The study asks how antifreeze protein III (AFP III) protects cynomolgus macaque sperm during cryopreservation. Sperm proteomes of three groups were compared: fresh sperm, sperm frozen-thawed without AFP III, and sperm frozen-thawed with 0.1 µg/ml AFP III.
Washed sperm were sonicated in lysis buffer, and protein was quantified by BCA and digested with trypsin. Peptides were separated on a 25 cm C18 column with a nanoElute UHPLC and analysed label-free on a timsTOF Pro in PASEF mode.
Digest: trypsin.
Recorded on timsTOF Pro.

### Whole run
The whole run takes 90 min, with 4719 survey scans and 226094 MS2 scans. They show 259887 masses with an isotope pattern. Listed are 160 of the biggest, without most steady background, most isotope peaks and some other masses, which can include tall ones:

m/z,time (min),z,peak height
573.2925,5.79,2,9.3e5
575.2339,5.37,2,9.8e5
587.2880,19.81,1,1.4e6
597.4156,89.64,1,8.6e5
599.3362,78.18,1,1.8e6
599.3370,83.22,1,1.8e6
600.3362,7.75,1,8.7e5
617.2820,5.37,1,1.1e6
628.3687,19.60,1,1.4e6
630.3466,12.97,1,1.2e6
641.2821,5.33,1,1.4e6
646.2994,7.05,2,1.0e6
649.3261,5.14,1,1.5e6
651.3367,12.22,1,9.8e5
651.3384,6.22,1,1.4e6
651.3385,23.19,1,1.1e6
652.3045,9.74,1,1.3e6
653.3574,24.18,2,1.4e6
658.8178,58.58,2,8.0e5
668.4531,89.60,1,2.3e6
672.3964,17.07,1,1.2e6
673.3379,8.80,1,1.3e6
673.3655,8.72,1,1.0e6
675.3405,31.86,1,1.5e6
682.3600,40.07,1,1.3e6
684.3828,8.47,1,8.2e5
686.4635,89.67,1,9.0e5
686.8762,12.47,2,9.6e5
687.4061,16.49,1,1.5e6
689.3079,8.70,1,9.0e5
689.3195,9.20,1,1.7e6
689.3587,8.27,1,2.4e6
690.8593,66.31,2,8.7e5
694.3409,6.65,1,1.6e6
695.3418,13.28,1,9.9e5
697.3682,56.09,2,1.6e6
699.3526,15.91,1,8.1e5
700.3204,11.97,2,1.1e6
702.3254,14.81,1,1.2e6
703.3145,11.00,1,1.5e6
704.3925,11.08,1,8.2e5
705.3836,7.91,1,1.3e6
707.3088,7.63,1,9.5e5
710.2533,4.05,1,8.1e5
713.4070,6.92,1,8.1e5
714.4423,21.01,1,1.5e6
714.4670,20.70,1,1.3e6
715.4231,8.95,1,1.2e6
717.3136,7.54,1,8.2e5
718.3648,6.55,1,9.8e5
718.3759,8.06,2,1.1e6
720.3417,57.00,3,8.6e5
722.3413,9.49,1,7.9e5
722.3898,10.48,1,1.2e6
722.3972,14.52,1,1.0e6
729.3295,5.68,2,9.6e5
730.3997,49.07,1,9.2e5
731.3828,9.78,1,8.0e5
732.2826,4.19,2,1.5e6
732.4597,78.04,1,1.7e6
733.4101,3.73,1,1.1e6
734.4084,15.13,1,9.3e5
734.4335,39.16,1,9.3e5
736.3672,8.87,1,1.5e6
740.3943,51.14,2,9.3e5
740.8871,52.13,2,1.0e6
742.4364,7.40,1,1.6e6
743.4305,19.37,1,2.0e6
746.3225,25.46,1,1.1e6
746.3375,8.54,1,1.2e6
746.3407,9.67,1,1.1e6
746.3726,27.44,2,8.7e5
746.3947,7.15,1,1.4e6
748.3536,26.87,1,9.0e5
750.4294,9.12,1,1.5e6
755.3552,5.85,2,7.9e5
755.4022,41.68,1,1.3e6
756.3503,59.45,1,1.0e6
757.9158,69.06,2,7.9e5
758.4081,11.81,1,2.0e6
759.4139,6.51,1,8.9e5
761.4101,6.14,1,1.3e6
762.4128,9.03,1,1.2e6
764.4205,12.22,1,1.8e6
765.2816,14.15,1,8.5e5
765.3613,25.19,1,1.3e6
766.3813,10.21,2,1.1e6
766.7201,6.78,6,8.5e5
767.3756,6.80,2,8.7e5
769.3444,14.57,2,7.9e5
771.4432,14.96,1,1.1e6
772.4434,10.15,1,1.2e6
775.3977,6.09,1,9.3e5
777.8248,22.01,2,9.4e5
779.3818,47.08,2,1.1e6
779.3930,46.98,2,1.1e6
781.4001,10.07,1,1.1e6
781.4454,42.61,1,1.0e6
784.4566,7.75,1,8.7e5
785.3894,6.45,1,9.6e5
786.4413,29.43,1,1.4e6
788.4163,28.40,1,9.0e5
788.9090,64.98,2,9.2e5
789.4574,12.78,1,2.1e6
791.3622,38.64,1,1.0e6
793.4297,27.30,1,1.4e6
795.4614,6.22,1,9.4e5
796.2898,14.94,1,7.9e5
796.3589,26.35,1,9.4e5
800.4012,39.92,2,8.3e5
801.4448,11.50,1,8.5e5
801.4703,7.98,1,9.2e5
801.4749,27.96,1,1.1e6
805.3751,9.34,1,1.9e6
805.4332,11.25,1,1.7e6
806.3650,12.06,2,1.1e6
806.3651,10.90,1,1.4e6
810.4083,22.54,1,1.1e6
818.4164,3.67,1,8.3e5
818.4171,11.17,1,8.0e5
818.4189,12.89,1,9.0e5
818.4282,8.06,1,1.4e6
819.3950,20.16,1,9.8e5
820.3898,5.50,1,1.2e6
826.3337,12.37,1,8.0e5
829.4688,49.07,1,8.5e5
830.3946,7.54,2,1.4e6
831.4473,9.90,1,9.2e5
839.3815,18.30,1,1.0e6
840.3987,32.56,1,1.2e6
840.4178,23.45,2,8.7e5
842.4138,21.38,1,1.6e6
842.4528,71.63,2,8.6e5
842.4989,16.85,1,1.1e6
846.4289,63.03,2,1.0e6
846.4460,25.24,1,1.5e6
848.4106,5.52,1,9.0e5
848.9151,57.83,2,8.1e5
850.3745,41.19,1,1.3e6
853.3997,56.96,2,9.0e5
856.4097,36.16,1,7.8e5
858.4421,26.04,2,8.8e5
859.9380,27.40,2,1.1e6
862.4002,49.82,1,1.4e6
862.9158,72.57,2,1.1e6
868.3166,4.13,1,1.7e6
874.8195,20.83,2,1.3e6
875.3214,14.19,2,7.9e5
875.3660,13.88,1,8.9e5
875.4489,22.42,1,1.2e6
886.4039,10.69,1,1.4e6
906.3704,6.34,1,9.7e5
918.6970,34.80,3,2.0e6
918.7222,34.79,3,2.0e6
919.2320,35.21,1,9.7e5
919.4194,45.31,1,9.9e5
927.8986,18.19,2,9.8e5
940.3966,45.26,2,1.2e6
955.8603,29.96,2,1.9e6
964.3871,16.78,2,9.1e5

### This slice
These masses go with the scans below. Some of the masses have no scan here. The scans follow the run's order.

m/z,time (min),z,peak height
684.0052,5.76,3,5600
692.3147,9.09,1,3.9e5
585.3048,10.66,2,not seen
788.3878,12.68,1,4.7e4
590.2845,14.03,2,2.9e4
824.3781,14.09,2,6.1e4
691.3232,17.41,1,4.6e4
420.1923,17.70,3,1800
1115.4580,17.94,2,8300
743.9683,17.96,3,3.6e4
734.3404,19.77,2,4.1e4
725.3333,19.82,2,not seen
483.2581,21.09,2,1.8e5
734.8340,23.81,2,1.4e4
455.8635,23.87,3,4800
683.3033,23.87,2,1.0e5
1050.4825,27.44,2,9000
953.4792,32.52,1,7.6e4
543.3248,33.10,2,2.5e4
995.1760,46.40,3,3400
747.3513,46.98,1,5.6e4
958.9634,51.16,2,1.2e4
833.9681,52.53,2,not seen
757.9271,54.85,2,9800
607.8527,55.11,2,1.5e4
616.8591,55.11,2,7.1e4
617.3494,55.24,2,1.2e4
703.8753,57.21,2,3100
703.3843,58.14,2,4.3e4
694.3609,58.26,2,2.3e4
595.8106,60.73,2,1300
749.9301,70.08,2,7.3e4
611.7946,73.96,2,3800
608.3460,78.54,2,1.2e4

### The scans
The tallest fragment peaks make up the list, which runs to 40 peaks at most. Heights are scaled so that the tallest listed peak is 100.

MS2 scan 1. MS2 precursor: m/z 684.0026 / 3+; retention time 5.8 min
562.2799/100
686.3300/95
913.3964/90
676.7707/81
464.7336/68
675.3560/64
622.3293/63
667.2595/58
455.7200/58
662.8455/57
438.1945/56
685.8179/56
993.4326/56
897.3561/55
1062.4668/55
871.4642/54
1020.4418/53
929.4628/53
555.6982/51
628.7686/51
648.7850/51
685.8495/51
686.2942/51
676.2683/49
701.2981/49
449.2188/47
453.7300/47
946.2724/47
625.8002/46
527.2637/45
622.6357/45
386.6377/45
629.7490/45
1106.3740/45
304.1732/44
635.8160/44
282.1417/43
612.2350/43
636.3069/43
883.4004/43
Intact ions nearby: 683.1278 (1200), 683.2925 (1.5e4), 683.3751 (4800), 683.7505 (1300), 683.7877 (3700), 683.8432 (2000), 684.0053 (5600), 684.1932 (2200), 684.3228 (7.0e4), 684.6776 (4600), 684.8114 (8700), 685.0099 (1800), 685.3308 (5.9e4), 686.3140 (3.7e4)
Fragment annotation: 871.4642 -> y8 | 685.8495 -> y14++ | 625.8002 -> b13++
Sequence: GKDHIEVGSQAGADSTRPPK (uncertain)

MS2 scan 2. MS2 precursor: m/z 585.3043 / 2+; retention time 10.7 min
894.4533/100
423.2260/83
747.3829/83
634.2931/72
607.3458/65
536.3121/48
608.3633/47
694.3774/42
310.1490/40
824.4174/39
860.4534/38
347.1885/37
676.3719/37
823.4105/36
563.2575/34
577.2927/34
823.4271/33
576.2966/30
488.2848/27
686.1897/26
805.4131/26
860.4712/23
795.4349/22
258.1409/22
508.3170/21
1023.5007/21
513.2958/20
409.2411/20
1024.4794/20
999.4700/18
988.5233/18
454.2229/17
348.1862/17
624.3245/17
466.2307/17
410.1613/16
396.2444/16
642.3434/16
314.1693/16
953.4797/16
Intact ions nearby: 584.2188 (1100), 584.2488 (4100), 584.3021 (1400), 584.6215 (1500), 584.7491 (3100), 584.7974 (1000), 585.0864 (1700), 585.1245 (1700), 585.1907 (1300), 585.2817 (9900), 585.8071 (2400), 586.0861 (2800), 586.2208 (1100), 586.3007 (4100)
Fragment annotation: no assignments
Sequence: no peptide assigned

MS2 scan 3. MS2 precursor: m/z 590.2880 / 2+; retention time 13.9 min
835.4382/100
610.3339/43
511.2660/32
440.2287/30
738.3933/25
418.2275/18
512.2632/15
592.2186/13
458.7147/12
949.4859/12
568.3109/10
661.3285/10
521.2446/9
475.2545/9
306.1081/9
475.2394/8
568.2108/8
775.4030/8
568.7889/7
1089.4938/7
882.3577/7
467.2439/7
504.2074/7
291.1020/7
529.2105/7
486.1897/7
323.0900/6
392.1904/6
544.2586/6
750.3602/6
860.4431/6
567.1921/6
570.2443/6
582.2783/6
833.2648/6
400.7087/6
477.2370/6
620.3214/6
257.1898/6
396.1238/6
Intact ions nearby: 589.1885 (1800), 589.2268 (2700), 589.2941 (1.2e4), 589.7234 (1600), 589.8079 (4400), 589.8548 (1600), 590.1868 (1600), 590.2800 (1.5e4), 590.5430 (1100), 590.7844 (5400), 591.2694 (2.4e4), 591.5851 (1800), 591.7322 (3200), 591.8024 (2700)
Fragment annotation: 440.2287 -> y3 | 511.2660 -> y4 | 610.3339 -> y5 | 738.3933 -> y6 | 835.4382 -> y7 | 418.2275 -> y7++ | 949.4859 -> y8 | 475.2545 -> y8++ | 570.2443 -> b5 | 661.3285 -> int(PQVAQH)
Sequence: TENPQVAQHR (secure)

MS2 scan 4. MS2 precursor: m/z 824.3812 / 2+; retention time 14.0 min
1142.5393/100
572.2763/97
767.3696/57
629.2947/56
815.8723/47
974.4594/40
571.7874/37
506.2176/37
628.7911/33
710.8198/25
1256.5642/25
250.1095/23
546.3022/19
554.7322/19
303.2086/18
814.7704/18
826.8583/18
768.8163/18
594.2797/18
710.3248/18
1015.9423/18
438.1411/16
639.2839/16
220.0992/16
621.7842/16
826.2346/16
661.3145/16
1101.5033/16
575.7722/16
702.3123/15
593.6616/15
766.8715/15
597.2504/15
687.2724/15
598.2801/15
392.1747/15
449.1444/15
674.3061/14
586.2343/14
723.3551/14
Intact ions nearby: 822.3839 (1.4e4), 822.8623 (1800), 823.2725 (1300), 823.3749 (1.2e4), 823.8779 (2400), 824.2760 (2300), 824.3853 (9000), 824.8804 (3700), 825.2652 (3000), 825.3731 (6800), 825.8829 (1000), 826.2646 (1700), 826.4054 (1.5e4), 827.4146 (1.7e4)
Fragment annotation: 303.2086 -> y2 | 546.3022 -> y4 | 661.3145 -> y5 | 974.4594 -> y8 | 1142.5393 -> y10 | 571.7874 -> y10++ | 1256.5642 -> y11 | 628.7911 -> y11++ | 710.3248 -> y12++ | 766.8715 -> y13++ | 392.1747 -> b3 | 506.2176 -> b4 | 674.3061 -> b6 | 586.2343 -> b5-NH3 | 815.8723 -> precursor-NH3++ | 597.2504 -> int(PAGQQD) | 710.8198 -> y12++ M+1
Sequence: DLYNPAGQQDQDRK (secure)

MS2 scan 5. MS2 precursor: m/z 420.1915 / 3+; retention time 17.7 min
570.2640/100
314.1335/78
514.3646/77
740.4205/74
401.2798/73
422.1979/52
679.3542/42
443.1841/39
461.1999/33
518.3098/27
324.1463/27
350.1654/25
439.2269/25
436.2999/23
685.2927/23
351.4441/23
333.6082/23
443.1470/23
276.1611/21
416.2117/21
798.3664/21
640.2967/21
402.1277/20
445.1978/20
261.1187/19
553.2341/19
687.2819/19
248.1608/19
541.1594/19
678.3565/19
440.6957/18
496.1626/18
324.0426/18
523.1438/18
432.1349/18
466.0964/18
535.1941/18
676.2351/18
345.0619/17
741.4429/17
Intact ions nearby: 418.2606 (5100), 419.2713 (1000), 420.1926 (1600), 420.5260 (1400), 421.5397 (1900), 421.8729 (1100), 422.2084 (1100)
Fragment annotation: 276.1611 -> y2 | 439.2269 -> y3 | 570.2640 -> y4 | 685.2927 -> y5 | 798.3664 -> y6 | 324.1463 -> b2 | 461.1999 -> b3 | 422.1979 -> y3-NH3 | 553.2341 -> y4-NH3 | 443.1841 -> b3-H2O
Sequence: HWHIDMYTR (uncertain); alternatively HWHLDMYTR (uncertain)

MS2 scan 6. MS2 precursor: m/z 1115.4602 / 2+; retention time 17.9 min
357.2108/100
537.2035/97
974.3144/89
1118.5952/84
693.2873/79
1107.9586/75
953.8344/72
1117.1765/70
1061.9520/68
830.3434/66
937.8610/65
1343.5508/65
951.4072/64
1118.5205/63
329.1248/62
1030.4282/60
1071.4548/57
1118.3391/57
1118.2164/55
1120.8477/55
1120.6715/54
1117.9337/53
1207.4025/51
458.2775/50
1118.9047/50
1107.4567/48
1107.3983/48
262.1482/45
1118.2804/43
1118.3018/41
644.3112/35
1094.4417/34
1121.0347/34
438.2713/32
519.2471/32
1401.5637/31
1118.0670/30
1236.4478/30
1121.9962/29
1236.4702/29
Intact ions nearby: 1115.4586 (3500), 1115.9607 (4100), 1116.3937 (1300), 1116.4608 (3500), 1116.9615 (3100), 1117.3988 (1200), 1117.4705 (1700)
Fragment annotation: 262.1482 -> y2 | 537.2035 -> y4 | 693.2873 -> y6 | 830.3434 -> y7 | 357.2108 -> b4 | 1343.5508 -> b12 | 438.2713 -> b5-H2O
Sequence: ATALVC(+57.02)SEYTC(+57.02)SGHGVC(+57.02)DSR (probable)

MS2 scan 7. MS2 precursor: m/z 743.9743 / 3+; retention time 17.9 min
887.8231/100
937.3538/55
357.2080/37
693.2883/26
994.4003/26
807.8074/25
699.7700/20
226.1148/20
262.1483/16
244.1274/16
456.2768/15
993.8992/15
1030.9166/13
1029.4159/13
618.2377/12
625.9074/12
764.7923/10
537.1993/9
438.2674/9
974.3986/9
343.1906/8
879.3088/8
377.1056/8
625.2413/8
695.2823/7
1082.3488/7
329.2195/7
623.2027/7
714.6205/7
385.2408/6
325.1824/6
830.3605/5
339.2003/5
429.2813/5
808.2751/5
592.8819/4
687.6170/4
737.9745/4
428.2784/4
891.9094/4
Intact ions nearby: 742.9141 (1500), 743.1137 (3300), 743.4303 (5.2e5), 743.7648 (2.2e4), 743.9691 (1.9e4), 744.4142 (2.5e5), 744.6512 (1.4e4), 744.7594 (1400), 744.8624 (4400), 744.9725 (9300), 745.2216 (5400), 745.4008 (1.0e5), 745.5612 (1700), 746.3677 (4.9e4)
Same neutral mass as scan 6, in a different charge state and at about the same time. Shared peaks include scan 6's b4, y2, y4 and y6.
Fragment annotation: 262.1483 -> y2 | 537.1993 -> y4 | 693.2883 -> y6 | 974.3986 -> y9 | 618.2377 -> y11++ | 699.7700 -> y12++ | 807.8074 -> y14++ | 887.8231 -> y15++ | 937.3538 -> y16++ | 993.8992 -> y17++ | 1029.4159 -> y18++ | 244.1274 -> b3 | 357.2080 -> b4 | 456.2768 -> b5 | 879.3088 -> y15-NH3++ | 226.1148 -> b3-H2O | 339.2003 -> b4-H2O | 438.2674 -> b5-H2O | 428.2784 -> a5 | 737.9745 -> precursor-H2O+++ | 377.1056 -> int(C(+57.02)SE) | 385.2408 -> int(TALV) | 994.4003 -> y17++ M+1
Sequence: ATALVC(+57.02)SEYTC(+57.02)SGHGVC(+57.02)DSR (secure)

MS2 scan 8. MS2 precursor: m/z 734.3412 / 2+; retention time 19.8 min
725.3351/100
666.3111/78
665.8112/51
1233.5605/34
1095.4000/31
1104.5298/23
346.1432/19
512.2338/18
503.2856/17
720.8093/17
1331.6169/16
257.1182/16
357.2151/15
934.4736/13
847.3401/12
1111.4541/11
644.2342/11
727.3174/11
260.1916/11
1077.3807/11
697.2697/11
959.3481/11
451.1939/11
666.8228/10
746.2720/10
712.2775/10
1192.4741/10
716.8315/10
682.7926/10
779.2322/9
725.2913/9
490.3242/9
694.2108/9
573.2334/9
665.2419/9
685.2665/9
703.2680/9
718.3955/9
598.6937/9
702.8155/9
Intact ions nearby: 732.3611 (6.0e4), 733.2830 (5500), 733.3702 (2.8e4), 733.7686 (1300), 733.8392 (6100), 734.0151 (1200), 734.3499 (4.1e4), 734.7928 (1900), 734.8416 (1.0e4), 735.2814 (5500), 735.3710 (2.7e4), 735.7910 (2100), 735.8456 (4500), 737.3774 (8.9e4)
Fragment annotation: 260.1916 -> y2 | 1104.5298 -> y9 | 1233.5605 -> y10 | 665.8112 -> y11++ | 451.1939 -> b4 | 1095.4000 -> b9 | 346.1432 -> b3-H2O | 847.3401 -> b7-H2O | 1077.3807 -> b9-H2O | 725.3351 -> precursor-H2O++ | 666.3111 -> y11++ M+1
Sequence: HPESWNNDDILK (probable)

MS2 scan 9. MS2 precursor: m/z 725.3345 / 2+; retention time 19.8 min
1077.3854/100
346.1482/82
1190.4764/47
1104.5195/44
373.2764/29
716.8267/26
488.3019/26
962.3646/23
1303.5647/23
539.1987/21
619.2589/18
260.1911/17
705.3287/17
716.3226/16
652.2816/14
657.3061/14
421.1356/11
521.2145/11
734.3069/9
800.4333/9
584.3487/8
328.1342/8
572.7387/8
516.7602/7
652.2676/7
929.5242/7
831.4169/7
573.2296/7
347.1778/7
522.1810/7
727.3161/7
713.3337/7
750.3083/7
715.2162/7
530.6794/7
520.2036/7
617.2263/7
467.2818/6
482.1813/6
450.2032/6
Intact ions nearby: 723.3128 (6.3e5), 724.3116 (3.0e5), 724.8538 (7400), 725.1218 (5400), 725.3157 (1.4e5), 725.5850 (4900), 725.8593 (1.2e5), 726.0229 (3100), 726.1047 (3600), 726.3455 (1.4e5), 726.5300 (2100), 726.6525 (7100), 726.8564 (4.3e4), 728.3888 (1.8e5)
Relative to scan 8, this peptide measures about 18.01 Da lighter. Shared peaks include that scan's y2 and y9. Shifted by that mass: scan 8's b9 to 1077.3854.
Fragment annotation: 260.1911 -> y2 | 373.2764 -> y3 | 488.3019 -> y4 | 831.4169 -> y7 | 1104.5195 -> y9 | 346.1482 -> b3 | 619.2589 -> b5 | 962.3646 -> b8 | 1077.3854 -> b9 | 539.1987 -> b9++ | 1190.4764 -> b10 | 1303.5647 -> b11 | 652.2816 -> b11++ | 328.1342 -> b3-H2O | 530.6794 -> b9-NH3++ | 716.3226 -> precursor-H2O++ | 716.8267 -> precursor-NH3++
Sequence: HPE(-18.01)SWNNDDILK (probable)

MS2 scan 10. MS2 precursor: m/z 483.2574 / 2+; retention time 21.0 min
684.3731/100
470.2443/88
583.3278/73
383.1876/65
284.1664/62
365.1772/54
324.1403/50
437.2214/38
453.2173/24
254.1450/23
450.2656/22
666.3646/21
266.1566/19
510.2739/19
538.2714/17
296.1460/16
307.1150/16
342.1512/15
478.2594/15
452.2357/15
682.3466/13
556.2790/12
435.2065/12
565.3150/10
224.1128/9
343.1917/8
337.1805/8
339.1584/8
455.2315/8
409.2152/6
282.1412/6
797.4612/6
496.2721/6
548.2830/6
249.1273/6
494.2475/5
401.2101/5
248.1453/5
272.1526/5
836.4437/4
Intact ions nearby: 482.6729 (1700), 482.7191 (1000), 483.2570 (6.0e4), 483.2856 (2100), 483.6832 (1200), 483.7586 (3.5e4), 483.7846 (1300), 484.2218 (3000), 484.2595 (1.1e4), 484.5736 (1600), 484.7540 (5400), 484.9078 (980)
Fragment annotation: 284.1664 -> y2 | 470.2443 -> y3 | 583.3278 -> y4 | 684.3731 -> y5 | 797.4612 -> y6 | 282.1412 -> b3 | 383.1876 -> b4 | 496.2721 -> b5 | 682.3466 -> b6 | 266.1566 -> y2-H2O | 452.2357 -> y3-H2O | 453.2173 -> y3-NH3 | 565.3150 -> y4-H2O | 666.3646 -> y5-H2O | 365.1772 -> b4-H2O | 478.2594 -> b5-H2O | 254.1450 -> a3 | 296.1460 -> int(WH-CO) | 324.1403 -> int(WH) | 401.2101 -> int(TLW) | 437.2214 -> int(LWH) | 538.2714 -> int(TLWH)
Sequence: (-18.01)-EGLTLWHK (favoured)

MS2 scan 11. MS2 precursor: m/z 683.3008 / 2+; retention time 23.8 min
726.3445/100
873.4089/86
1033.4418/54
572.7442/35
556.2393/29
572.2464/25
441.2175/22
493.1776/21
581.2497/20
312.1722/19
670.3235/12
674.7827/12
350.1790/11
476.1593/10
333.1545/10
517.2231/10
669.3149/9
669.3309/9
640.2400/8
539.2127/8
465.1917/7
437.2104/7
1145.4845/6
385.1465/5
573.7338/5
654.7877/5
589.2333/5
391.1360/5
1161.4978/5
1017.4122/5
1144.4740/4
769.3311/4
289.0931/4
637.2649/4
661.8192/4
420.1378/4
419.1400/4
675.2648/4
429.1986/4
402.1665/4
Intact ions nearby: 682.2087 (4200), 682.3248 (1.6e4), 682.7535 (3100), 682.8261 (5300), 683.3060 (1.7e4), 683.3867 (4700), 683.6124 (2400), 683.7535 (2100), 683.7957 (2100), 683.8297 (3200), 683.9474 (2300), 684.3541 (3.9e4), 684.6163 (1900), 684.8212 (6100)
Fragment annotation: 312.1722 -> y2 | 441.2175 -> y3 | 556.2393 -> y4 | 669.3309 -> y5 | 726.3445 -> y6 | 873.4089 -> y7 | 437.2104 -> y7++ | 1033.4418 -> y8 | 517.2231 -> y8++ | 1161.4978 -> y9 | 581.2497 -> y9++ | 654.7877 -> y10++ | 333.1545 -> b3 | 493.1776 -> b4 | 640.2400 -> b5 | 539.2127 -> y4-NH3 | 1144.4740 -> y9-NH3 | 572.2464 -> y9-H2O++ | 572.7442 -> y9-NH3++ | 476.1593 -> b4-NH3 | 674.7827 -> precursor-NH3++ | 289.0931 -> int(QC(+57.02)) | 1145.4845 -> y9-NH3 M+1
Sequence: GFQC(+57.02)FGLDEHR (secure)

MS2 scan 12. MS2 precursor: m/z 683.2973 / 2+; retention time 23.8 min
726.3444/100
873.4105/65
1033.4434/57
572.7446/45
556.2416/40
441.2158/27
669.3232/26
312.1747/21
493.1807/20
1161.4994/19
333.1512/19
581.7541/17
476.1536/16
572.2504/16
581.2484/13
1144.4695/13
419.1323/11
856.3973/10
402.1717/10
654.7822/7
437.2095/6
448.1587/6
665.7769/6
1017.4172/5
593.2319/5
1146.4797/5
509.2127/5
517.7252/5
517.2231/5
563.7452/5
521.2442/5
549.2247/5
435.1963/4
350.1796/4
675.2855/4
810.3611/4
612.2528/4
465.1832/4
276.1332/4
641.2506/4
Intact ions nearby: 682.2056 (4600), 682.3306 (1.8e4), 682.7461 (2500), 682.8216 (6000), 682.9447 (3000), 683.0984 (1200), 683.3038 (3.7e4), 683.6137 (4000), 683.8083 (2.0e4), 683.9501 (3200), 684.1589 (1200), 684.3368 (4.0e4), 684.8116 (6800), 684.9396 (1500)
The same precursor as scan 11 and at about the same time. Recurring here: that scan's y6, y7, y7++, y8, y8++, y9, y9++ and y10++.
Fragment annotation: 312.1747 -> y2 | 441.2158 -> y3 | 556.2416 -> y4 | 669.3232 -> y5 | 726.3444 -> y6 | 873.4105 -> y7 | 437.2095 -> y7++ | 1033.4434 -> y8 | 517.2231 -> y8++ | 1161.4994 -> y9 | 581.2484 -> y9++ | 654.7822 -> y10++ | 333.1512 -> b3 | 493.1807 -> b4 | 1144.4695 -> y9-NH3 | 572.2504 -> y9-H2O++ | 572.7446 -> y9-NH3++ | 476.1536 -> b4-NH3 | 465.1832 -> a4 | 276.1332 -> int(FQ) | 517.7252 -> y8++ M+1 | 581.7541 -> y9++ M+1
Sequence: GFQC(+57.02)FGLDEHR (secure)

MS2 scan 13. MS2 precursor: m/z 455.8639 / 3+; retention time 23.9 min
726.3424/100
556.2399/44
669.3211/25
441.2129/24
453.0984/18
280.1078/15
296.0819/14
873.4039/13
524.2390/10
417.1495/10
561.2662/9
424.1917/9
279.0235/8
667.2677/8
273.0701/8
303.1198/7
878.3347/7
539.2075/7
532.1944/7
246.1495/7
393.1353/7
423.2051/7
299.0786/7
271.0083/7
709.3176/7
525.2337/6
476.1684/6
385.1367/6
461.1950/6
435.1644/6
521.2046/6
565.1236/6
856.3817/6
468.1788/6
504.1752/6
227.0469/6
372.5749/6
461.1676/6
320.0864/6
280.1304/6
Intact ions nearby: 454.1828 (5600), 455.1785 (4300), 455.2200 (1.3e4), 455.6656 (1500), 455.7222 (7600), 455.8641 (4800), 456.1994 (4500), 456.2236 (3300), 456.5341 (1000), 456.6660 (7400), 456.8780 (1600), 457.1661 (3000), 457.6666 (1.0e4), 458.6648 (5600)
The same neutral mass as scan 12, at another charge and at about the same time. Shared peaks include scan 12's y3, y4, y5 and y6.
Fragment annotation: 441.2129 -> y3 | 556.2399 -> y4 | 669.3211 -> y5 | 726.3424 -> y6 | 423.2051 -> y3-H2O | 424.1917 -> y3-NH3 | 709.3176 -> y6-NH3 | 856.3817 -> y7-NH3 | 476.1684 -> b4-NH3
Sequence: GFQC(+57.02)FGLDEHR (probable)

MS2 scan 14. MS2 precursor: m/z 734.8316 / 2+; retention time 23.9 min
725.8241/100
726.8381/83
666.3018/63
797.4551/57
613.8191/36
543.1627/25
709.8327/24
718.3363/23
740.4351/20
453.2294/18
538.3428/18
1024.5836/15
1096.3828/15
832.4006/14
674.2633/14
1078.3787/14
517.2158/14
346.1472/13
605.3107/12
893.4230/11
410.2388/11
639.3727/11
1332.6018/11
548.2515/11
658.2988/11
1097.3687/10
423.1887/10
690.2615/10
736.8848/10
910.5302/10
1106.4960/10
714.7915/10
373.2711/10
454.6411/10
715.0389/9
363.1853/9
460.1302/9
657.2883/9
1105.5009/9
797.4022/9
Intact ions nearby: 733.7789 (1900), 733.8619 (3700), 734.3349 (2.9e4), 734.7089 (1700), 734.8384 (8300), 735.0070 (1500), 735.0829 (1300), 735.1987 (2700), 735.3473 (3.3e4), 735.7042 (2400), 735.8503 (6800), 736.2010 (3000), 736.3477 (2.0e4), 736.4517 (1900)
Fragment annotation: 832.4006 -> y7 | 1105.5009 -> y9 | 666.3018 -> y11++ | 1096.3828 -> b9 | 346.1472 -> b3-H2O | 1078.3787 -> b9-H2O | 725.8241 -> precursor-H2O++ | 460.1302 -> int(NN(+0.98)DD) | 1106.4960 -> y9 M+1
Sequence: HPESWNN(+0.98)DDILK (outside chance); alternatively HPESWN(+0.98)NDDILK (outside chance)

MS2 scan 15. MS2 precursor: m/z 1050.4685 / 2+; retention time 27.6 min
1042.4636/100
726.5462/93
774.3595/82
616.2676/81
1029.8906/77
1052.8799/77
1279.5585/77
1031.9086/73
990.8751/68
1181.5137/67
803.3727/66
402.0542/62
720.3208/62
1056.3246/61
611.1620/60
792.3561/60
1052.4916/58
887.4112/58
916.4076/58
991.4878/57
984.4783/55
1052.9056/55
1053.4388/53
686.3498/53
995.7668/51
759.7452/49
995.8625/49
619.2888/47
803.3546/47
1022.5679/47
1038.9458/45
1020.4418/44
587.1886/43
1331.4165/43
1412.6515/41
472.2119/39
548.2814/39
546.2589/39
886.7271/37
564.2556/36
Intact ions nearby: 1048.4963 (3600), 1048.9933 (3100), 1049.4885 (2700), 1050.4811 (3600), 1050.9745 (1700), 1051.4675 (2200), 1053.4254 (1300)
Fragment annotation: 1279.5585 -> y11 | 546.2589 -> b5 | 720.3208 -> b7 | 616.2676 -> b6-NH3 | 803.3727 -> b8-H2O
Sequence: GVNFQSSTVC(+57.02)VQETSEAEK (uncertain)

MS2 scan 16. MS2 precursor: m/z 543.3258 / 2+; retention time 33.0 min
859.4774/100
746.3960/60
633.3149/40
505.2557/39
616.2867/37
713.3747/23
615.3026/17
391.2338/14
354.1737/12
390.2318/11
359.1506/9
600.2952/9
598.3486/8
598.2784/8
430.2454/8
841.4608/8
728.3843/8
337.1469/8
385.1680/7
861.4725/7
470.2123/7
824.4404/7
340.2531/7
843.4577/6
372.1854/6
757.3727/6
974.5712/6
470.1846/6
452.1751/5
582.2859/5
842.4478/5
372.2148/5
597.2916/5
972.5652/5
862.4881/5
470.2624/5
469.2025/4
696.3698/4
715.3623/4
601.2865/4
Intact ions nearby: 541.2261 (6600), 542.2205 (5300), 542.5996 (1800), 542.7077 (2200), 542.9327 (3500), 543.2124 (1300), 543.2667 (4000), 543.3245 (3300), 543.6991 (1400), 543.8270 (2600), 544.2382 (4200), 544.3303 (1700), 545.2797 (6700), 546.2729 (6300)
Fragment annotation: 390.2318 -> y3 | 505.2557 -> y4 | 633.3149 -> y5 | 746.3960 -> y6 | 859.4774 -> y7 | 430.2454 -> y7++ | 972.5652 -> y8 | 340.2531 -> b3 | 372.2148 -> y3-H2O | 615.3026 -> y5-H2O | 616.2867 -> y5-NH3 | 728.3843 -> y6-H2O | 841.4608 -> y7-H2O | 842.4478 -> y7-NH3 | 359.1506 -> int(DKD) | 372.1854 -> int(QDK)
Sequence: LLLLQDKDK (secure)

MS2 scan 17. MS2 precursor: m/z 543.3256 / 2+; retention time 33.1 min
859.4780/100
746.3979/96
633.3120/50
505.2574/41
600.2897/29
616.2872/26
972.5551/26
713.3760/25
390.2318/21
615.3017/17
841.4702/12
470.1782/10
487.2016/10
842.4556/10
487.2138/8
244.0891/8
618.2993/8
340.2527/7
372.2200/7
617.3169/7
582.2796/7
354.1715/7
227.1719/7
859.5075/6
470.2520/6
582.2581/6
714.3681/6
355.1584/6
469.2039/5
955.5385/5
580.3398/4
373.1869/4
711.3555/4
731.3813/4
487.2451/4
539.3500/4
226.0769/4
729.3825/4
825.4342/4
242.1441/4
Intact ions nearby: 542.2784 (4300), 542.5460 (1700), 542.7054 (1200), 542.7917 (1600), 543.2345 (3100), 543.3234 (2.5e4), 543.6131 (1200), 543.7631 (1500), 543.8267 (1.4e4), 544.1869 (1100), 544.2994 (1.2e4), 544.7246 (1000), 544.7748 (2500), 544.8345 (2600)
The same precursor as scan 16 and at about the same time. The peaks in common include that scan's b3, y3, y4, y5, y6, y7 and y8.
Fragment annotation: 390.2318 -> y3 | 505.2574 -> y4 | 633.3120 -> y5 | 746.3979 -> y6 | 859.4780 -> y7 | 972.5551 -> y8 | 227.1719 -> b2 | 340.2527 -> b3 | 372.2200 -> y3-H2O | 487.2451 -> y4-H2O | 615.3017 -> y5-H2O | 616.2872 -> y5-NH3 | 729.3825 -> y6-NH3 | 841.4702 -> y7-H2O | 842.4556 -> y7-NH3 | 955.5385 -> y8-NH3 | 244.0891 -> int(QD) | 470.2520 -> int(LLQD)
Sequence: LLLLQDKDK (secure)

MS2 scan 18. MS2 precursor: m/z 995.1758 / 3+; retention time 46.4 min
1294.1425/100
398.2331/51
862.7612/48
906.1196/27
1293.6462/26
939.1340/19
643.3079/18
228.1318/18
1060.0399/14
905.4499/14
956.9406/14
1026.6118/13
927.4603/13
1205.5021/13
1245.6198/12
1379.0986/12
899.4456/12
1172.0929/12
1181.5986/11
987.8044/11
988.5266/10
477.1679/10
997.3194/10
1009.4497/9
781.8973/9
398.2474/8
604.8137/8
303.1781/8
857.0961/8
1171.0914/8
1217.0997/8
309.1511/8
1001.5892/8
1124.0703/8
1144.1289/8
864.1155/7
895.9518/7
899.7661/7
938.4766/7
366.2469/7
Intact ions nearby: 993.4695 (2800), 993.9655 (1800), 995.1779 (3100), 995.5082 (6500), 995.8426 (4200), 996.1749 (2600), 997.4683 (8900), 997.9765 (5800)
Fragment annotation: 303.1781 -> y2 | 643.3079 -> y6 | 781.8973 -> y15++ | 1293.6462 -> y26++ | 905.4499 -> y27+++ | 938.4766 -> y28+++ | 398.2331 -> b4 | 1171.0914 -> b24++ | 1172.0929 -> y23-H2O++
Sequence: GLVQPGADQSGLAQVGAVQHSLVQPGADQR (uncertain)

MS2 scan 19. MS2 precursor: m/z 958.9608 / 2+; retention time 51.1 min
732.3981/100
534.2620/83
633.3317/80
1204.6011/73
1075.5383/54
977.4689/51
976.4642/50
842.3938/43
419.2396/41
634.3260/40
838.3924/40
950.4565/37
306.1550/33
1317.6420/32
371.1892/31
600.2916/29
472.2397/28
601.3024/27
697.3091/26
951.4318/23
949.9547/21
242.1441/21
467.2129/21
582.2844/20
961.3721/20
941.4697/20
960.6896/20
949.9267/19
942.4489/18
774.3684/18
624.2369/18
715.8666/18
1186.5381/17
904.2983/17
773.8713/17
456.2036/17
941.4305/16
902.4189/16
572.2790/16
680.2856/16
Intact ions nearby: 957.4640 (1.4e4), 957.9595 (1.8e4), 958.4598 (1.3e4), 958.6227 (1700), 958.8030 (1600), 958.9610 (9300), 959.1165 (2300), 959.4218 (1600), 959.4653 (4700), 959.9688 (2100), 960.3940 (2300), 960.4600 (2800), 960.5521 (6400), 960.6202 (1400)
Fragment annotation: 306.1550 -> y2 | 419.2396 -> y3 | 534.2620 -> y4 | 633.3317 -> y5 | 732.3981 -> y6 | 976.4642 -> y8 | 1075.5383 -> y9 | 1317.6420 -> y11 | 773.8713 -> y13++ | 838.3924 -> y14++ | 902.4189 -> y15++ | 242.1441 -> b2 | 371.1892 -> b3 | 472.2397 -> b4 | 600.2916 -> b5 | 842.3938 -> b7 | 941.4697 -> b8 | 582.2844 -> b5-H2O | 697.3091 -> b6-NH3 | 949.9547 -> precursor-H2O++ | 950.4565 -> precursor-NH3++ | 774.3684 -> y13++ M+1 | 977.4689 -> y8 M+1
Sequence: LQQ(+0.98)TQNQVDEVVDIMR (probable); alternatively LQ(+0.98)QTQNQVDEVVDIMR (outside chance)

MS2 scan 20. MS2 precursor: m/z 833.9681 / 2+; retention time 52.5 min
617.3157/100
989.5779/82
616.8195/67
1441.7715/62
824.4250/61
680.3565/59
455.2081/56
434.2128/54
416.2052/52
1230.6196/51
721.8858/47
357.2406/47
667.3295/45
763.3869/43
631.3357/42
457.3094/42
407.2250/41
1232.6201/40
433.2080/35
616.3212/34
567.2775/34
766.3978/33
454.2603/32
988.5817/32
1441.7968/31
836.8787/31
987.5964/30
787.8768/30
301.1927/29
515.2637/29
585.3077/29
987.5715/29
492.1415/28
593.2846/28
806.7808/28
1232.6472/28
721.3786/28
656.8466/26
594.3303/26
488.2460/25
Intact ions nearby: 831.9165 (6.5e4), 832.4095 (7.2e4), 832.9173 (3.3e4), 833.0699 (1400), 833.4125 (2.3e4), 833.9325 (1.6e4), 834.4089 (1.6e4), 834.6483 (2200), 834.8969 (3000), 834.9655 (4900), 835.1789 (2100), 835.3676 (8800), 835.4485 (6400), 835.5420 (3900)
Fragment annotation: 987.5964 -> y9 | 1441.7968 -> y13 | 567.2775 -> b5 | 680.3565 -> b6
Sequence: PKPDELPFSTVVPLK (uncertain)

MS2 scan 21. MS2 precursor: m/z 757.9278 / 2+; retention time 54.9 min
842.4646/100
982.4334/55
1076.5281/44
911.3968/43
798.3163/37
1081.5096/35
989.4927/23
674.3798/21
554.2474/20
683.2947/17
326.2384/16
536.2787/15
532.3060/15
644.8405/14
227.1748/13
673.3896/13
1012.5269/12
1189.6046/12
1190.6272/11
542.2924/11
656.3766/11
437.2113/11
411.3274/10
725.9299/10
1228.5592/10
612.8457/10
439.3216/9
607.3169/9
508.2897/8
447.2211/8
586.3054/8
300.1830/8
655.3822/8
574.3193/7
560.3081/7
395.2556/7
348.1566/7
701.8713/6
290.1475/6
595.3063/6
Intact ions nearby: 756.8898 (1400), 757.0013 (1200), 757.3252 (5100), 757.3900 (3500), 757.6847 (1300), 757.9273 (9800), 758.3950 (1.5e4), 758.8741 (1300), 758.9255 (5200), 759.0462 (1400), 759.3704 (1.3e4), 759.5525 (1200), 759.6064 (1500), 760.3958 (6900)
Fragment annotation: 674.3798 -> y6 | 842.4646 -> y8 | 989.4927 -> y9 | 1076.5281 -> y10 | 1189.6046 -> y11 | 595.3063 -> y11++ | 644.8405 -> y12++ | 227.1748 -> b2 | 326.2384 -> b3 | 439.3216 -> b4 | 673.3896 -> b6 | 1012.5269 -> y10-CH4SO | 586.3054 -> y11-H2O++ | 612.8457 -> y12-CH4SO++ | 655.3822 -> b6-H2O | 411.3274 -> a4 | 725.9299 -> precursor-CH4SO++ | 348.1566 -> int(ISM(+15.99)) | 447.2211 -> int(VISM(+15.99))
Sequence: LLVISM(+15.99)PASLGELR (probable)

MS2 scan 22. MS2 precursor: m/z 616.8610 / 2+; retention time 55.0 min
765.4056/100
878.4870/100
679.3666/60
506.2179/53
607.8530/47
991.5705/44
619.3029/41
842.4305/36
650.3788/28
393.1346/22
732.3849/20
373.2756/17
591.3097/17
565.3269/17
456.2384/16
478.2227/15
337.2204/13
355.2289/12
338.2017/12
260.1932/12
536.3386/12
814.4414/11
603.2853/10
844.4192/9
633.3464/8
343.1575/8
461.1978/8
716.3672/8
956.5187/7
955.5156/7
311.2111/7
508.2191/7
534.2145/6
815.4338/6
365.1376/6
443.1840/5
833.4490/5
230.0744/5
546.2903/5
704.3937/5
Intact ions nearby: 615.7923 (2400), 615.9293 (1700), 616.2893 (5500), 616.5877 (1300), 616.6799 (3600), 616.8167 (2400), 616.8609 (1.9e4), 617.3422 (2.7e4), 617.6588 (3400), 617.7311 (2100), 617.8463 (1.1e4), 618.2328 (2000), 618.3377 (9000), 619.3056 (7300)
Fragment annotation: 260.1932 -> y2 | 373.2756 -> y3 | 536.3386 -> y4 | 650.3788 -> y5 | 765.4056 -> y6 | 878.4870 -> y7 | 991.5705 -> y8 | 355.2289 -> b3 | 633.3464 -> y5-NH3 | 337.2204 -> b3-H2O | 338.2017 -> b3-NH3 | 565.3269 -> b5-H2O | 679.3666 -> b6-H2O | 842.4305 -> b7-H2O | 955.5156 -> b8-H2O | 607.8530 -> precursor-H2O++ | 230.0744 -> int(DN) | 343.1575 -> int(LDN) | 393.1346 -> int(DNY) | 456.2384 -> int(ILDN) | 506.2179 -> int(LDNY) | 956.5187 -> b8-H2O M+1
Sequence: QLILDNYILK (secure)

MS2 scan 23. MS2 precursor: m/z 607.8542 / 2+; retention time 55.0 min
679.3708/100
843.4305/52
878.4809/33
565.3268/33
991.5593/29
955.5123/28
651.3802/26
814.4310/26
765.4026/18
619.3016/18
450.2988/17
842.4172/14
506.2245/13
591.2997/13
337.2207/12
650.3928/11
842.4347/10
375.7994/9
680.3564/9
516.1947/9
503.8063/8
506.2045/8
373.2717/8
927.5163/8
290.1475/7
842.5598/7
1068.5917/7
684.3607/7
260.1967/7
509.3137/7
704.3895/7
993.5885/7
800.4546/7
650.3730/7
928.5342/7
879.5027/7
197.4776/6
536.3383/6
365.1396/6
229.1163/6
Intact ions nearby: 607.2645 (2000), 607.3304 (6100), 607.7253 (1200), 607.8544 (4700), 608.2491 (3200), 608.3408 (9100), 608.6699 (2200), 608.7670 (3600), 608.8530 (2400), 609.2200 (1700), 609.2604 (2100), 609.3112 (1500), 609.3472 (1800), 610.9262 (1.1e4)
Fragment annotation: no assignments
Sequence: unassigned

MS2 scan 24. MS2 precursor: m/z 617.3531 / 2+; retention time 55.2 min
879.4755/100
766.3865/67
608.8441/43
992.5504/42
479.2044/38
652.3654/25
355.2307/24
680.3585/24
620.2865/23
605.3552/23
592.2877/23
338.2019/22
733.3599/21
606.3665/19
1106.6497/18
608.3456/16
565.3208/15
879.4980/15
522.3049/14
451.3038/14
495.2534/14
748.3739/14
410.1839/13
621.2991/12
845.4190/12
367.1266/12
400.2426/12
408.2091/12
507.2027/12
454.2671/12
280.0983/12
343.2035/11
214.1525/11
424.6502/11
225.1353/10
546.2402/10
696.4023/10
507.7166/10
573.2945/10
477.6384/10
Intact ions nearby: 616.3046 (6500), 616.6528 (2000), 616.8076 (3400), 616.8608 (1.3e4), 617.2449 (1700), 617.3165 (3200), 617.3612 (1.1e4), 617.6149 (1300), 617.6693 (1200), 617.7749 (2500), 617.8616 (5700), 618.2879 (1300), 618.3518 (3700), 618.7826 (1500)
Fragment annotation: 766.3865 -> y6 | 879.4755 -> y7 | 992.5504 -> y8 | 355.2307 -> b3 | 748.3739 -> y6-H2O | 338.2019 -> b3-NH3 | 680.3585 -> b6-H2O | 214.1525 -> a2 | 608.3456 -> precursor-H2O++ | 608.8441 -> precursor-NH3++
Sequence: QLILDN(+0.98)YILK (uncertain)

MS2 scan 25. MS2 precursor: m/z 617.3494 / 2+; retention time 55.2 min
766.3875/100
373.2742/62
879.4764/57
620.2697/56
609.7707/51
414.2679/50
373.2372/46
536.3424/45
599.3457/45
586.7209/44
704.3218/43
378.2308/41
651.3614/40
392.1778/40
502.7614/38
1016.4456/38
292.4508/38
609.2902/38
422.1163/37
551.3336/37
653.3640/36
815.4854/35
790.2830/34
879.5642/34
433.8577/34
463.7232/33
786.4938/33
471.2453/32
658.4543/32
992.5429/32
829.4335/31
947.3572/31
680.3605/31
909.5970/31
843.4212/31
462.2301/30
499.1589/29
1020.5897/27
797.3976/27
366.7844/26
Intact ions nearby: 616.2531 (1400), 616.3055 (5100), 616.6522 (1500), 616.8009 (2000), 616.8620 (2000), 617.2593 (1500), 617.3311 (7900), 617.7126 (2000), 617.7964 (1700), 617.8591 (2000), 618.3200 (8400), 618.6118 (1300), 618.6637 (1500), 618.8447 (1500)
Compared with scan 22, the neutral mass is about 0.98 Da heavier. Recurring here: that scan's y3 and y4. Moved by the same mass: scan 22's y5 to 651.3614, y6 to 766.3875, y7 to 879.4764, y8 to 992.5429.
Fragment annotation: 373.2742 -> y3 | 536.3424 -> y4 | 651.3614 -> y5 | 766.3875 -> y6 | 879.4764 -> y7 | 992.5429 -> y8 | 680.3605 -> b6-H2O | 843.4212 -> b7-H2O | 392.1778 -> int(N(+0.98)YI)
Sequence: QLILDN(+0.98)YILK (secure)

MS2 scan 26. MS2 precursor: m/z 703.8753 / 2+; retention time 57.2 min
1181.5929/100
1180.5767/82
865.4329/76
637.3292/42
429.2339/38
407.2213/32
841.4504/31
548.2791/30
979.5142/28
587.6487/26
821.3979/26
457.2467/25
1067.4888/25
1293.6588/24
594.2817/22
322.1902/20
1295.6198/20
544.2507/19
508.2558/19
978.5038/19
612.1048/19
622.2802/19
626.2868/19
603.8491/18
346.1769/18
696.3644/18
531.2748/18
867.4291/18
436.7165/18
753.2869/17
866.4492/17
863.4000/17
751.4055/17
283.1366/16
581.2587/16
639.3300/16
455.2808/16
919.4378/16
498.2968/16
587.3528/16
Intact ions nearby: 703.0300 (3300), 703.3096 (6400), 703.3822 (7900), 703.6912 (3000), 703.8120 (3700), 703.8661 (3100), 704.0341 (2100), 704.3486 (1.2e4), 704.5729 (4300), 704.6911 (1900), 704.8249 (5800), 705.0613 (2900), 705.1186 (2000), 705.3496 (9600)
Fragment annotation: 407.2213 -> y3 | 637.3292 -> y5 | 865.4329 -> y7 | 978.5038 -> y8 | 1180.5767 -> y10 | 1293.6588 -> y11 | 429.2339 -> b4 | 639.3300 -> b6-H2O
Sequence: ILSDLN(+0.98)LVMYPK (favoured)

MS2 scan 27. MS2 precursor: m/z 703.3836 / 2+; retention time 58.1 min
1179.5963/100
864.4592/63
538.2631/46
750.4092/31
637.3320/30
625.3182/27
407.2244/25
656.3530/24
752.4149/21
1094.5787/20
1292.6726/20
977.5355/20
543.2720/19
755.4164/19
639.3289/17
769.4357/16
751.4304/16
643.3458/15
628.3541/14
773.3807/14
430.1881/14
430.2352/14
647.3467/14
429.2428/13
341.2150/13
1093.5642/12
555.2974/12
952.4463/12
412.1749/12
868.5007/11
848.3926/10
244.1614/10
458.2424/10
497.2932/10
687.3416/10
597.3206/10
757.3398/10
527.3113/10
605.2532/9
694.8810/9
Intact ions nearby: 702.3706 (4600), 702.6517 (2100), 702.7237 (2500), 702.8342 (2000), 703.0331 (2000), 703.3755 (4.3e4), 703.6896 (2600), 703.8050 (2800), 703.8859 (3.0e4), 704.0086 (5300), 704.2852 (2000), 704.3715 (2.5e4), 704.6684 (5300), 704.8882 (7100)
Fragment annotation: 244.1614 -> y2 | 407.2244 -> y3 | 538.2631 -> y4 | 637.3320 -> y5 | 750.4092 -> y6 | 864.4592 -> y7 | 977.5355 -> y8 | 1179.5963 -> y10 | 1292.6726 -> y11 | 656.3530 -> b6 | 769.4357 -> b7 | 868.5007 -> b8 | 639.3289 -> b6-NH3 | 751.4304 -> b7-H2O | 752.4149 -> b7-NH3 | 628.3541 -> a6 | 694.8810 -> precursor-NH3++ | 341.2150 -> int(LNL) | 430.1881 -> int(SDLN)
Sequence: ILSDLNLVMYPK (secure)

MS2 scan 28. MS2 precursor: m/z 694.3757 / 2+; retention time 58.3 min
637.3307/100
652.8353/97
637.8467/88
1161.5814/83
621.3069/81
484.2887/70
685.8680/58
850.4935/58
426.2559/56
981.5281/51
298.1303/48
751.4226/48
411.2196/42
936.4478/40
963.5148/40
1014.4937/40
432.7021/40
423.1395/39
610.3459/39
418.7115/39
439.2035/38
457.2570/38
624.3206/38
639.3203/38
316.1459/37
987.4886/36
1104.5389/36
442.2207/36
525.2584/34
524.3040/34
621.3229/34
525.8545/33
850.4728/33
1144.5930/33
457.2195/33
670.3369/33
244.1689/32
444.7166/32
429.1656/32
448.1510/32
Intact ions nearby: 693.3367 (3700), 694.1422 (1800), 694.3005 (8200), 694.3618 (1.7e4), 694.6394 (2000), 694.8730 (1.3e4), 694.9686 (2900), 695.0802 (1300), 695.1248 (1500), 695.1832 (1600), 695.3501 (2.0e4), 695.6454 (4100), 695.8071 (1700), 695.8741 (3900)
Fragment annotation: 637.3307 -> y5 | 1161.5814 -> y10 | 637.8467 -> y11++ | 411.2196 -> b4 | 524.3040 -> b5 | 751.4226 -> b7 | 850.4935 -> b8 | 981.5281 -> b9 | 1144.5930 -> b10 | 621.3229 -> b6-NH3 | 963.5148 -> b9-H2O | 685.8680 -> precursor-NH3++
Sequence: ILSD(-18.01)LNLVMYPK (uncertain); alternatively ILS(-18.01)DLNLVMYPK (uncertain)

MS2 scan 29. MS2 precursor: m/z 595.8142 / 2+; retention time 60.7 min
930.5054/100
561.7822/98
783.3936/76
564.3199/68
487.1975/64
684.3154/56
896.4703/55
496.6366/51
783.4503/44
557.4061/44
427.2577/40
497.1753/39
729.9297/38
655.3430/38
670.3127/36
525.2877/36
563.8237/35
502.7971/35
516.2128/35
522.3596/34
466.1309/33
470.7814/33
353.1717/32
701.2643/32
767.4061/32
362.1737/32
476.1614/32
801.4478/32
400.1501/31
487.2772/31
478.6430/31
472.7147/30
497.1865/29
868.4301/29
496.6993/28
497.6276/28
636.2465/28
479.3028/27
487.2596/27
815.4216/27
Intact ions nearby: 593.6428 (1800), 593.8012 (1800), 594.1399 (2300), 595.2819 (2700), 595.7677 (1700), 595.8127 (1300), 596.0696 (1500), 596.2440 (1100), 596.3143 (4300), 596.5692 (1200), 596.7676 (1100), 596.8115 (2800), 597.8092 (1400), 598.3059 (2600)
Fragment annotation: 557.4061 -> y5 | 930.5054 -> y8 | 783.4503 -> y7-H2O | 362.1737 -> a3 | 563.8237 -> precursor-CH4SO++
Sequence: M(+15.99)LEEDLLALK (uncertain)

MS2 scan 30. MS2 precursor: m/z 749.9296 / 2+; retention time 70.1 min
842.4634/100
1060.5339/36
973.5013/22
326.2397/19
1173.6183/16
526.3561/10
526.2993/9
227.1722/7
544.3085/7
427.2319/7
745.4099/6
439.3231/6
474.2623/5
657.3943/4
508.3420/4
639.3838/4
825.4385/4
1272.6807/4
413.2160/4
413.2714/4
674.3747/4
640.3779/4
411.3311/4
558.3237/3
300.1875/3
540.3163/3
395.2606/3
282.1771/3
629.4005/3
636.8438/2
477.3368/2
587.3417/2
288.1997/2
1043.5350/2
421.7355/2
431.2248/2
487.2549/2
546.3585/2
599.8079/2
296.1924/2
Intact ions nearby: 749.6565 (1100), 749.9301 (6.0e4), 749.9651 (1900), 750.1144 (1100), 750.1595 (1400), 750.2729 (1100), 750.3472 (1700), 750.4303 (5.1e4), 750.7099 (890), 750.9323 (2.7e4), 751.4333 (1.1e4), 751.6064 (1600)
Compared with scan 21, this peptide measures about 16.00 Da lighter. Recurring here: that scan's b2, b3, b4, y6 and y8. Moved by the same mass, divided by the ion's charge: scan 21's b6 to 657.3943, y9 to 973.5013, y10 to 1060.5339, y11 to 1173.6183, y12++ to 636.8438.
Fragment annotation: 288.1997 -> y2 | 474.2623 -> y4 | 587.3417 -> y5 | 674.3747 -> y6 | 745.4099 -> y7 | 842.4634 -> y8 | 421.7355 -> y8++ | 973.5013 -> y9 | 487.2549 -> y9++ | 1060.5339 -> y10 | 1173.6183 -> y11 | 1272.6807 -> y12 | 636.8438 -> y12++ | 227.1722 -> b2 | 326.2397 -> b3 | 439.3231 -> b4 | 526.3561 -> b5 | 657.3943 -> b6 | 825.4385 -> y8-NH3 | 508.3420 -> b5-H2O | 639.3838 -> b6-H2O | 411.3311 -> a4 | 629.4005 -> a6 | 282.1771 -> int(VIS-H2O) | 300.1875 -> int(VIS) | 413.2714 -> int(LVIS) | 431.2248 -> int(VISM)
Sequence: LLVISMPASLGELR (secure)

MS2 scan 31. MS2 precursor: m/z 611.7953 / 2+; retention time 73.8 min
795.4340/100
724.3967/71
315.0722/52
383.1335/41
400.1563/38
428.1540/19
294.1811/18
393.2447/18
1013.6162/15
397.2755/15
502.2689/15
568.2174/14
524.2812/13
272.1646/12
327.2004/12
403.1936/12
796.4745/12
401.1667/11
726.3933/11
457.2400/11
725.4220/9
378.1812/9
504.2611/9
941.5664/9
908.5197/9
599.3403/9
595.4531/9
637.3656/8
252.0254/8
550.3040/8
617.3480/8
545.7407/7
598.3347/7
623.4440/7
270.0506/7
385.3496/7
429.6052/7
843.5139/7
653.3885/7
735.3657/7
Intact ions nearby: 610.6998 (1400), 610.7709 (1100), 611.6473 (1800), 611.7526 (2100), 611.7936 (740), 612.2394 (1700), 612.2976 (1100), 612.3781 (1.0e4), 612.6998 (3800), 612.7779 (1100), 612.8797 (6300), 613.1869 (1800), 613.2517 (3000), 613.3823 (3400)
Fragment annotation: 294.1811 -> y2 | 393.2447 -> y3 | 524.2812 -> y4 | 637.3656 -> y5 | 724.3967 -> y6 | 795.4340 -> y7 | 908.5197 -> y8 | 315.0722 -> b3 | 428.1540 -> b4 | 378.1812 -> int(MVF) | 403.1936 -> int(ASIM)
Sequence: C(+57.02)GN(-17.03)IASIMVFK (favoured)

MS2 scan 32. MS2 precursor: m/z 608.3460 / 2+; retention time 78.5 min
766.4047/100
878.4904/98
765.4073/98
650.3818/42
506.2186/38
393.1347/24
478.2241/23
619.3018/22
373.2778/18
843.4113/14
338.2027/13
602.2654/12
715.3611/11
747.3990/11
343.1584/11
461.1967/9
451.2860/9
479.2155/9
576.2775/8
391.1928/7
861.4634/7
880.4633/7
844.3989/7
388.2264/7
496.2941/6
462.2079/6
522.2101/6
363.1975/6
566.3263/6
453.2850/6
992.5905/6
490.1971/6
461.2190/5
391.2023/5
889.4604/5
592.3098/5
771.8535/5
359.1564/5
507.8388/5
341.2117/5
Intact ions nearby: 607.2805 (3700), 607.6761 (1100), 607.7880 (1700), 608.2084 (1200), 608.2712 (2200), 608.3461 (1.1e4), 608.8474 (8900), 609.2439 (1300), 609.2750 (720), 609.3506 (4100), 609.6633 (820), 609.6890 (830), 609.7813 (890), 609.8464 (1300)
Relative to scan 22, this peptide measures about 17.03 Da lighter. The peaks in common include that scan's y3, y5, y6 and y7. Moved by the same mass: that scan's b3 to 338.2027.
Fragment annotation: 373.2778 -> y3 | 650.3818 -> y5 | 765.4073 -> y6 | 878.4904 -> y7 | 496.2941 -> y8++ | 338.2027 -> b3 | 451.2860 -> b4 | 843.4113 -> b7 | 747.3990 -> y6-H2O | 861.4634 -> y7-NH3 | 343.1584 -> int(LDN) | 391.1928 -> int(NYI) | 393.1347 -> int(DNY) | 506.2186 -> int(LDNY)
Sequence: (-17.03)-QLILDNYILK (secure)

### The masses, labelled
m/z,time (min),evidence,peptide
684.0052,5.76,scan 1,GKDHIEVGSQAGADSTRPPK (uncertain)
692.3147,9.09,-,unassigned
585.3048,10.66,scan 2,unassigned
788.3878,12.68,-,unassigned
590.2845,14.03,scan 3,TENPQVAQHR
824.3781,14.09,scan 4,DLYNPAGQQDQDRK
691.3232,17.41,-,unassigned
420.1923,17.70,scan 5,HWHIDMYTR (I or L uncertain)
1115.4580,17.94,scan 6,ATALVC(+57.02)SEYTC(+57.02)SGHGVC(+57.02)DSR
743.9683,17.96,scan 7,ATALVC(+57.02)SEYTC(+57.02)SGHGVC(+57.02)DSR
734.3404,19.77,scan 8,HPESWNNDDILK
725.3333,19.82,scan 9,HPE(-18.01)SWNNDDILK
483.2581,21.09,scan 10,(-18.01)-EGLTLWHK (uncertain)
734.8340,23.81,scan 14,HPESWNN(+0.98)DDILK (only a guess)
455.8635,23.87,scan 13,GFQC(+57.02)FGLDEHR
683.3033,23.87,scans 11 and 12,GFQC(+57.02)FGLDEHR
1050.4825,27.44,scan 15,GVNFQSSTVC(+57.02)VQETSEAEK (only a guess)
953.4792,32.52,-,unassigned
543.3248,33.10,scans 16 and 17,LLLLQDKDK
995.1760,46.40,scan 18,GLVQPGADQSGLAQVGAVQHSLVQPGADQR (uncertain)
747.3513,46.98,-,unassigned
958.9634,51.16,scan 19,LQQ(+0.98)TQNQVDEVVDIMR (site uncertain)
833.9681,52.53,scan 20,PKPDELPFSTVVPLK (uncertain)
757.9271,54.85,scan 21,LLVISM(+15.99)PASLGELR
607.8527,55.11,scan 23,unassigned
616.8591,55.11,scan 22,QLILDNYILK
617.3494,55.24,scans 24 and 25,QLILDN(+0.98)YILK
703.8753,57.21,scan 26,ILSDLN(+0.98)LVMYPK (uncertain)
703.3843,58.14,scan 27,ILSDLNLVMYPK
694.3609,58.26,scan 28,ILSD(-18.01)LNLVMYPK (site uncertain)
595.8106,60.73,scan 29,M(+15.99)LEEDLLALK (uncertain)
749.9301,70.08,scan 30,LLVISMPASLGELR
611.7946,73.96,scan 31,C(+57.02)GN(-17.03)IASIMVFK (uncertain)
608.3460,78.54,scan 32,(-17.03)-QLILDNYILK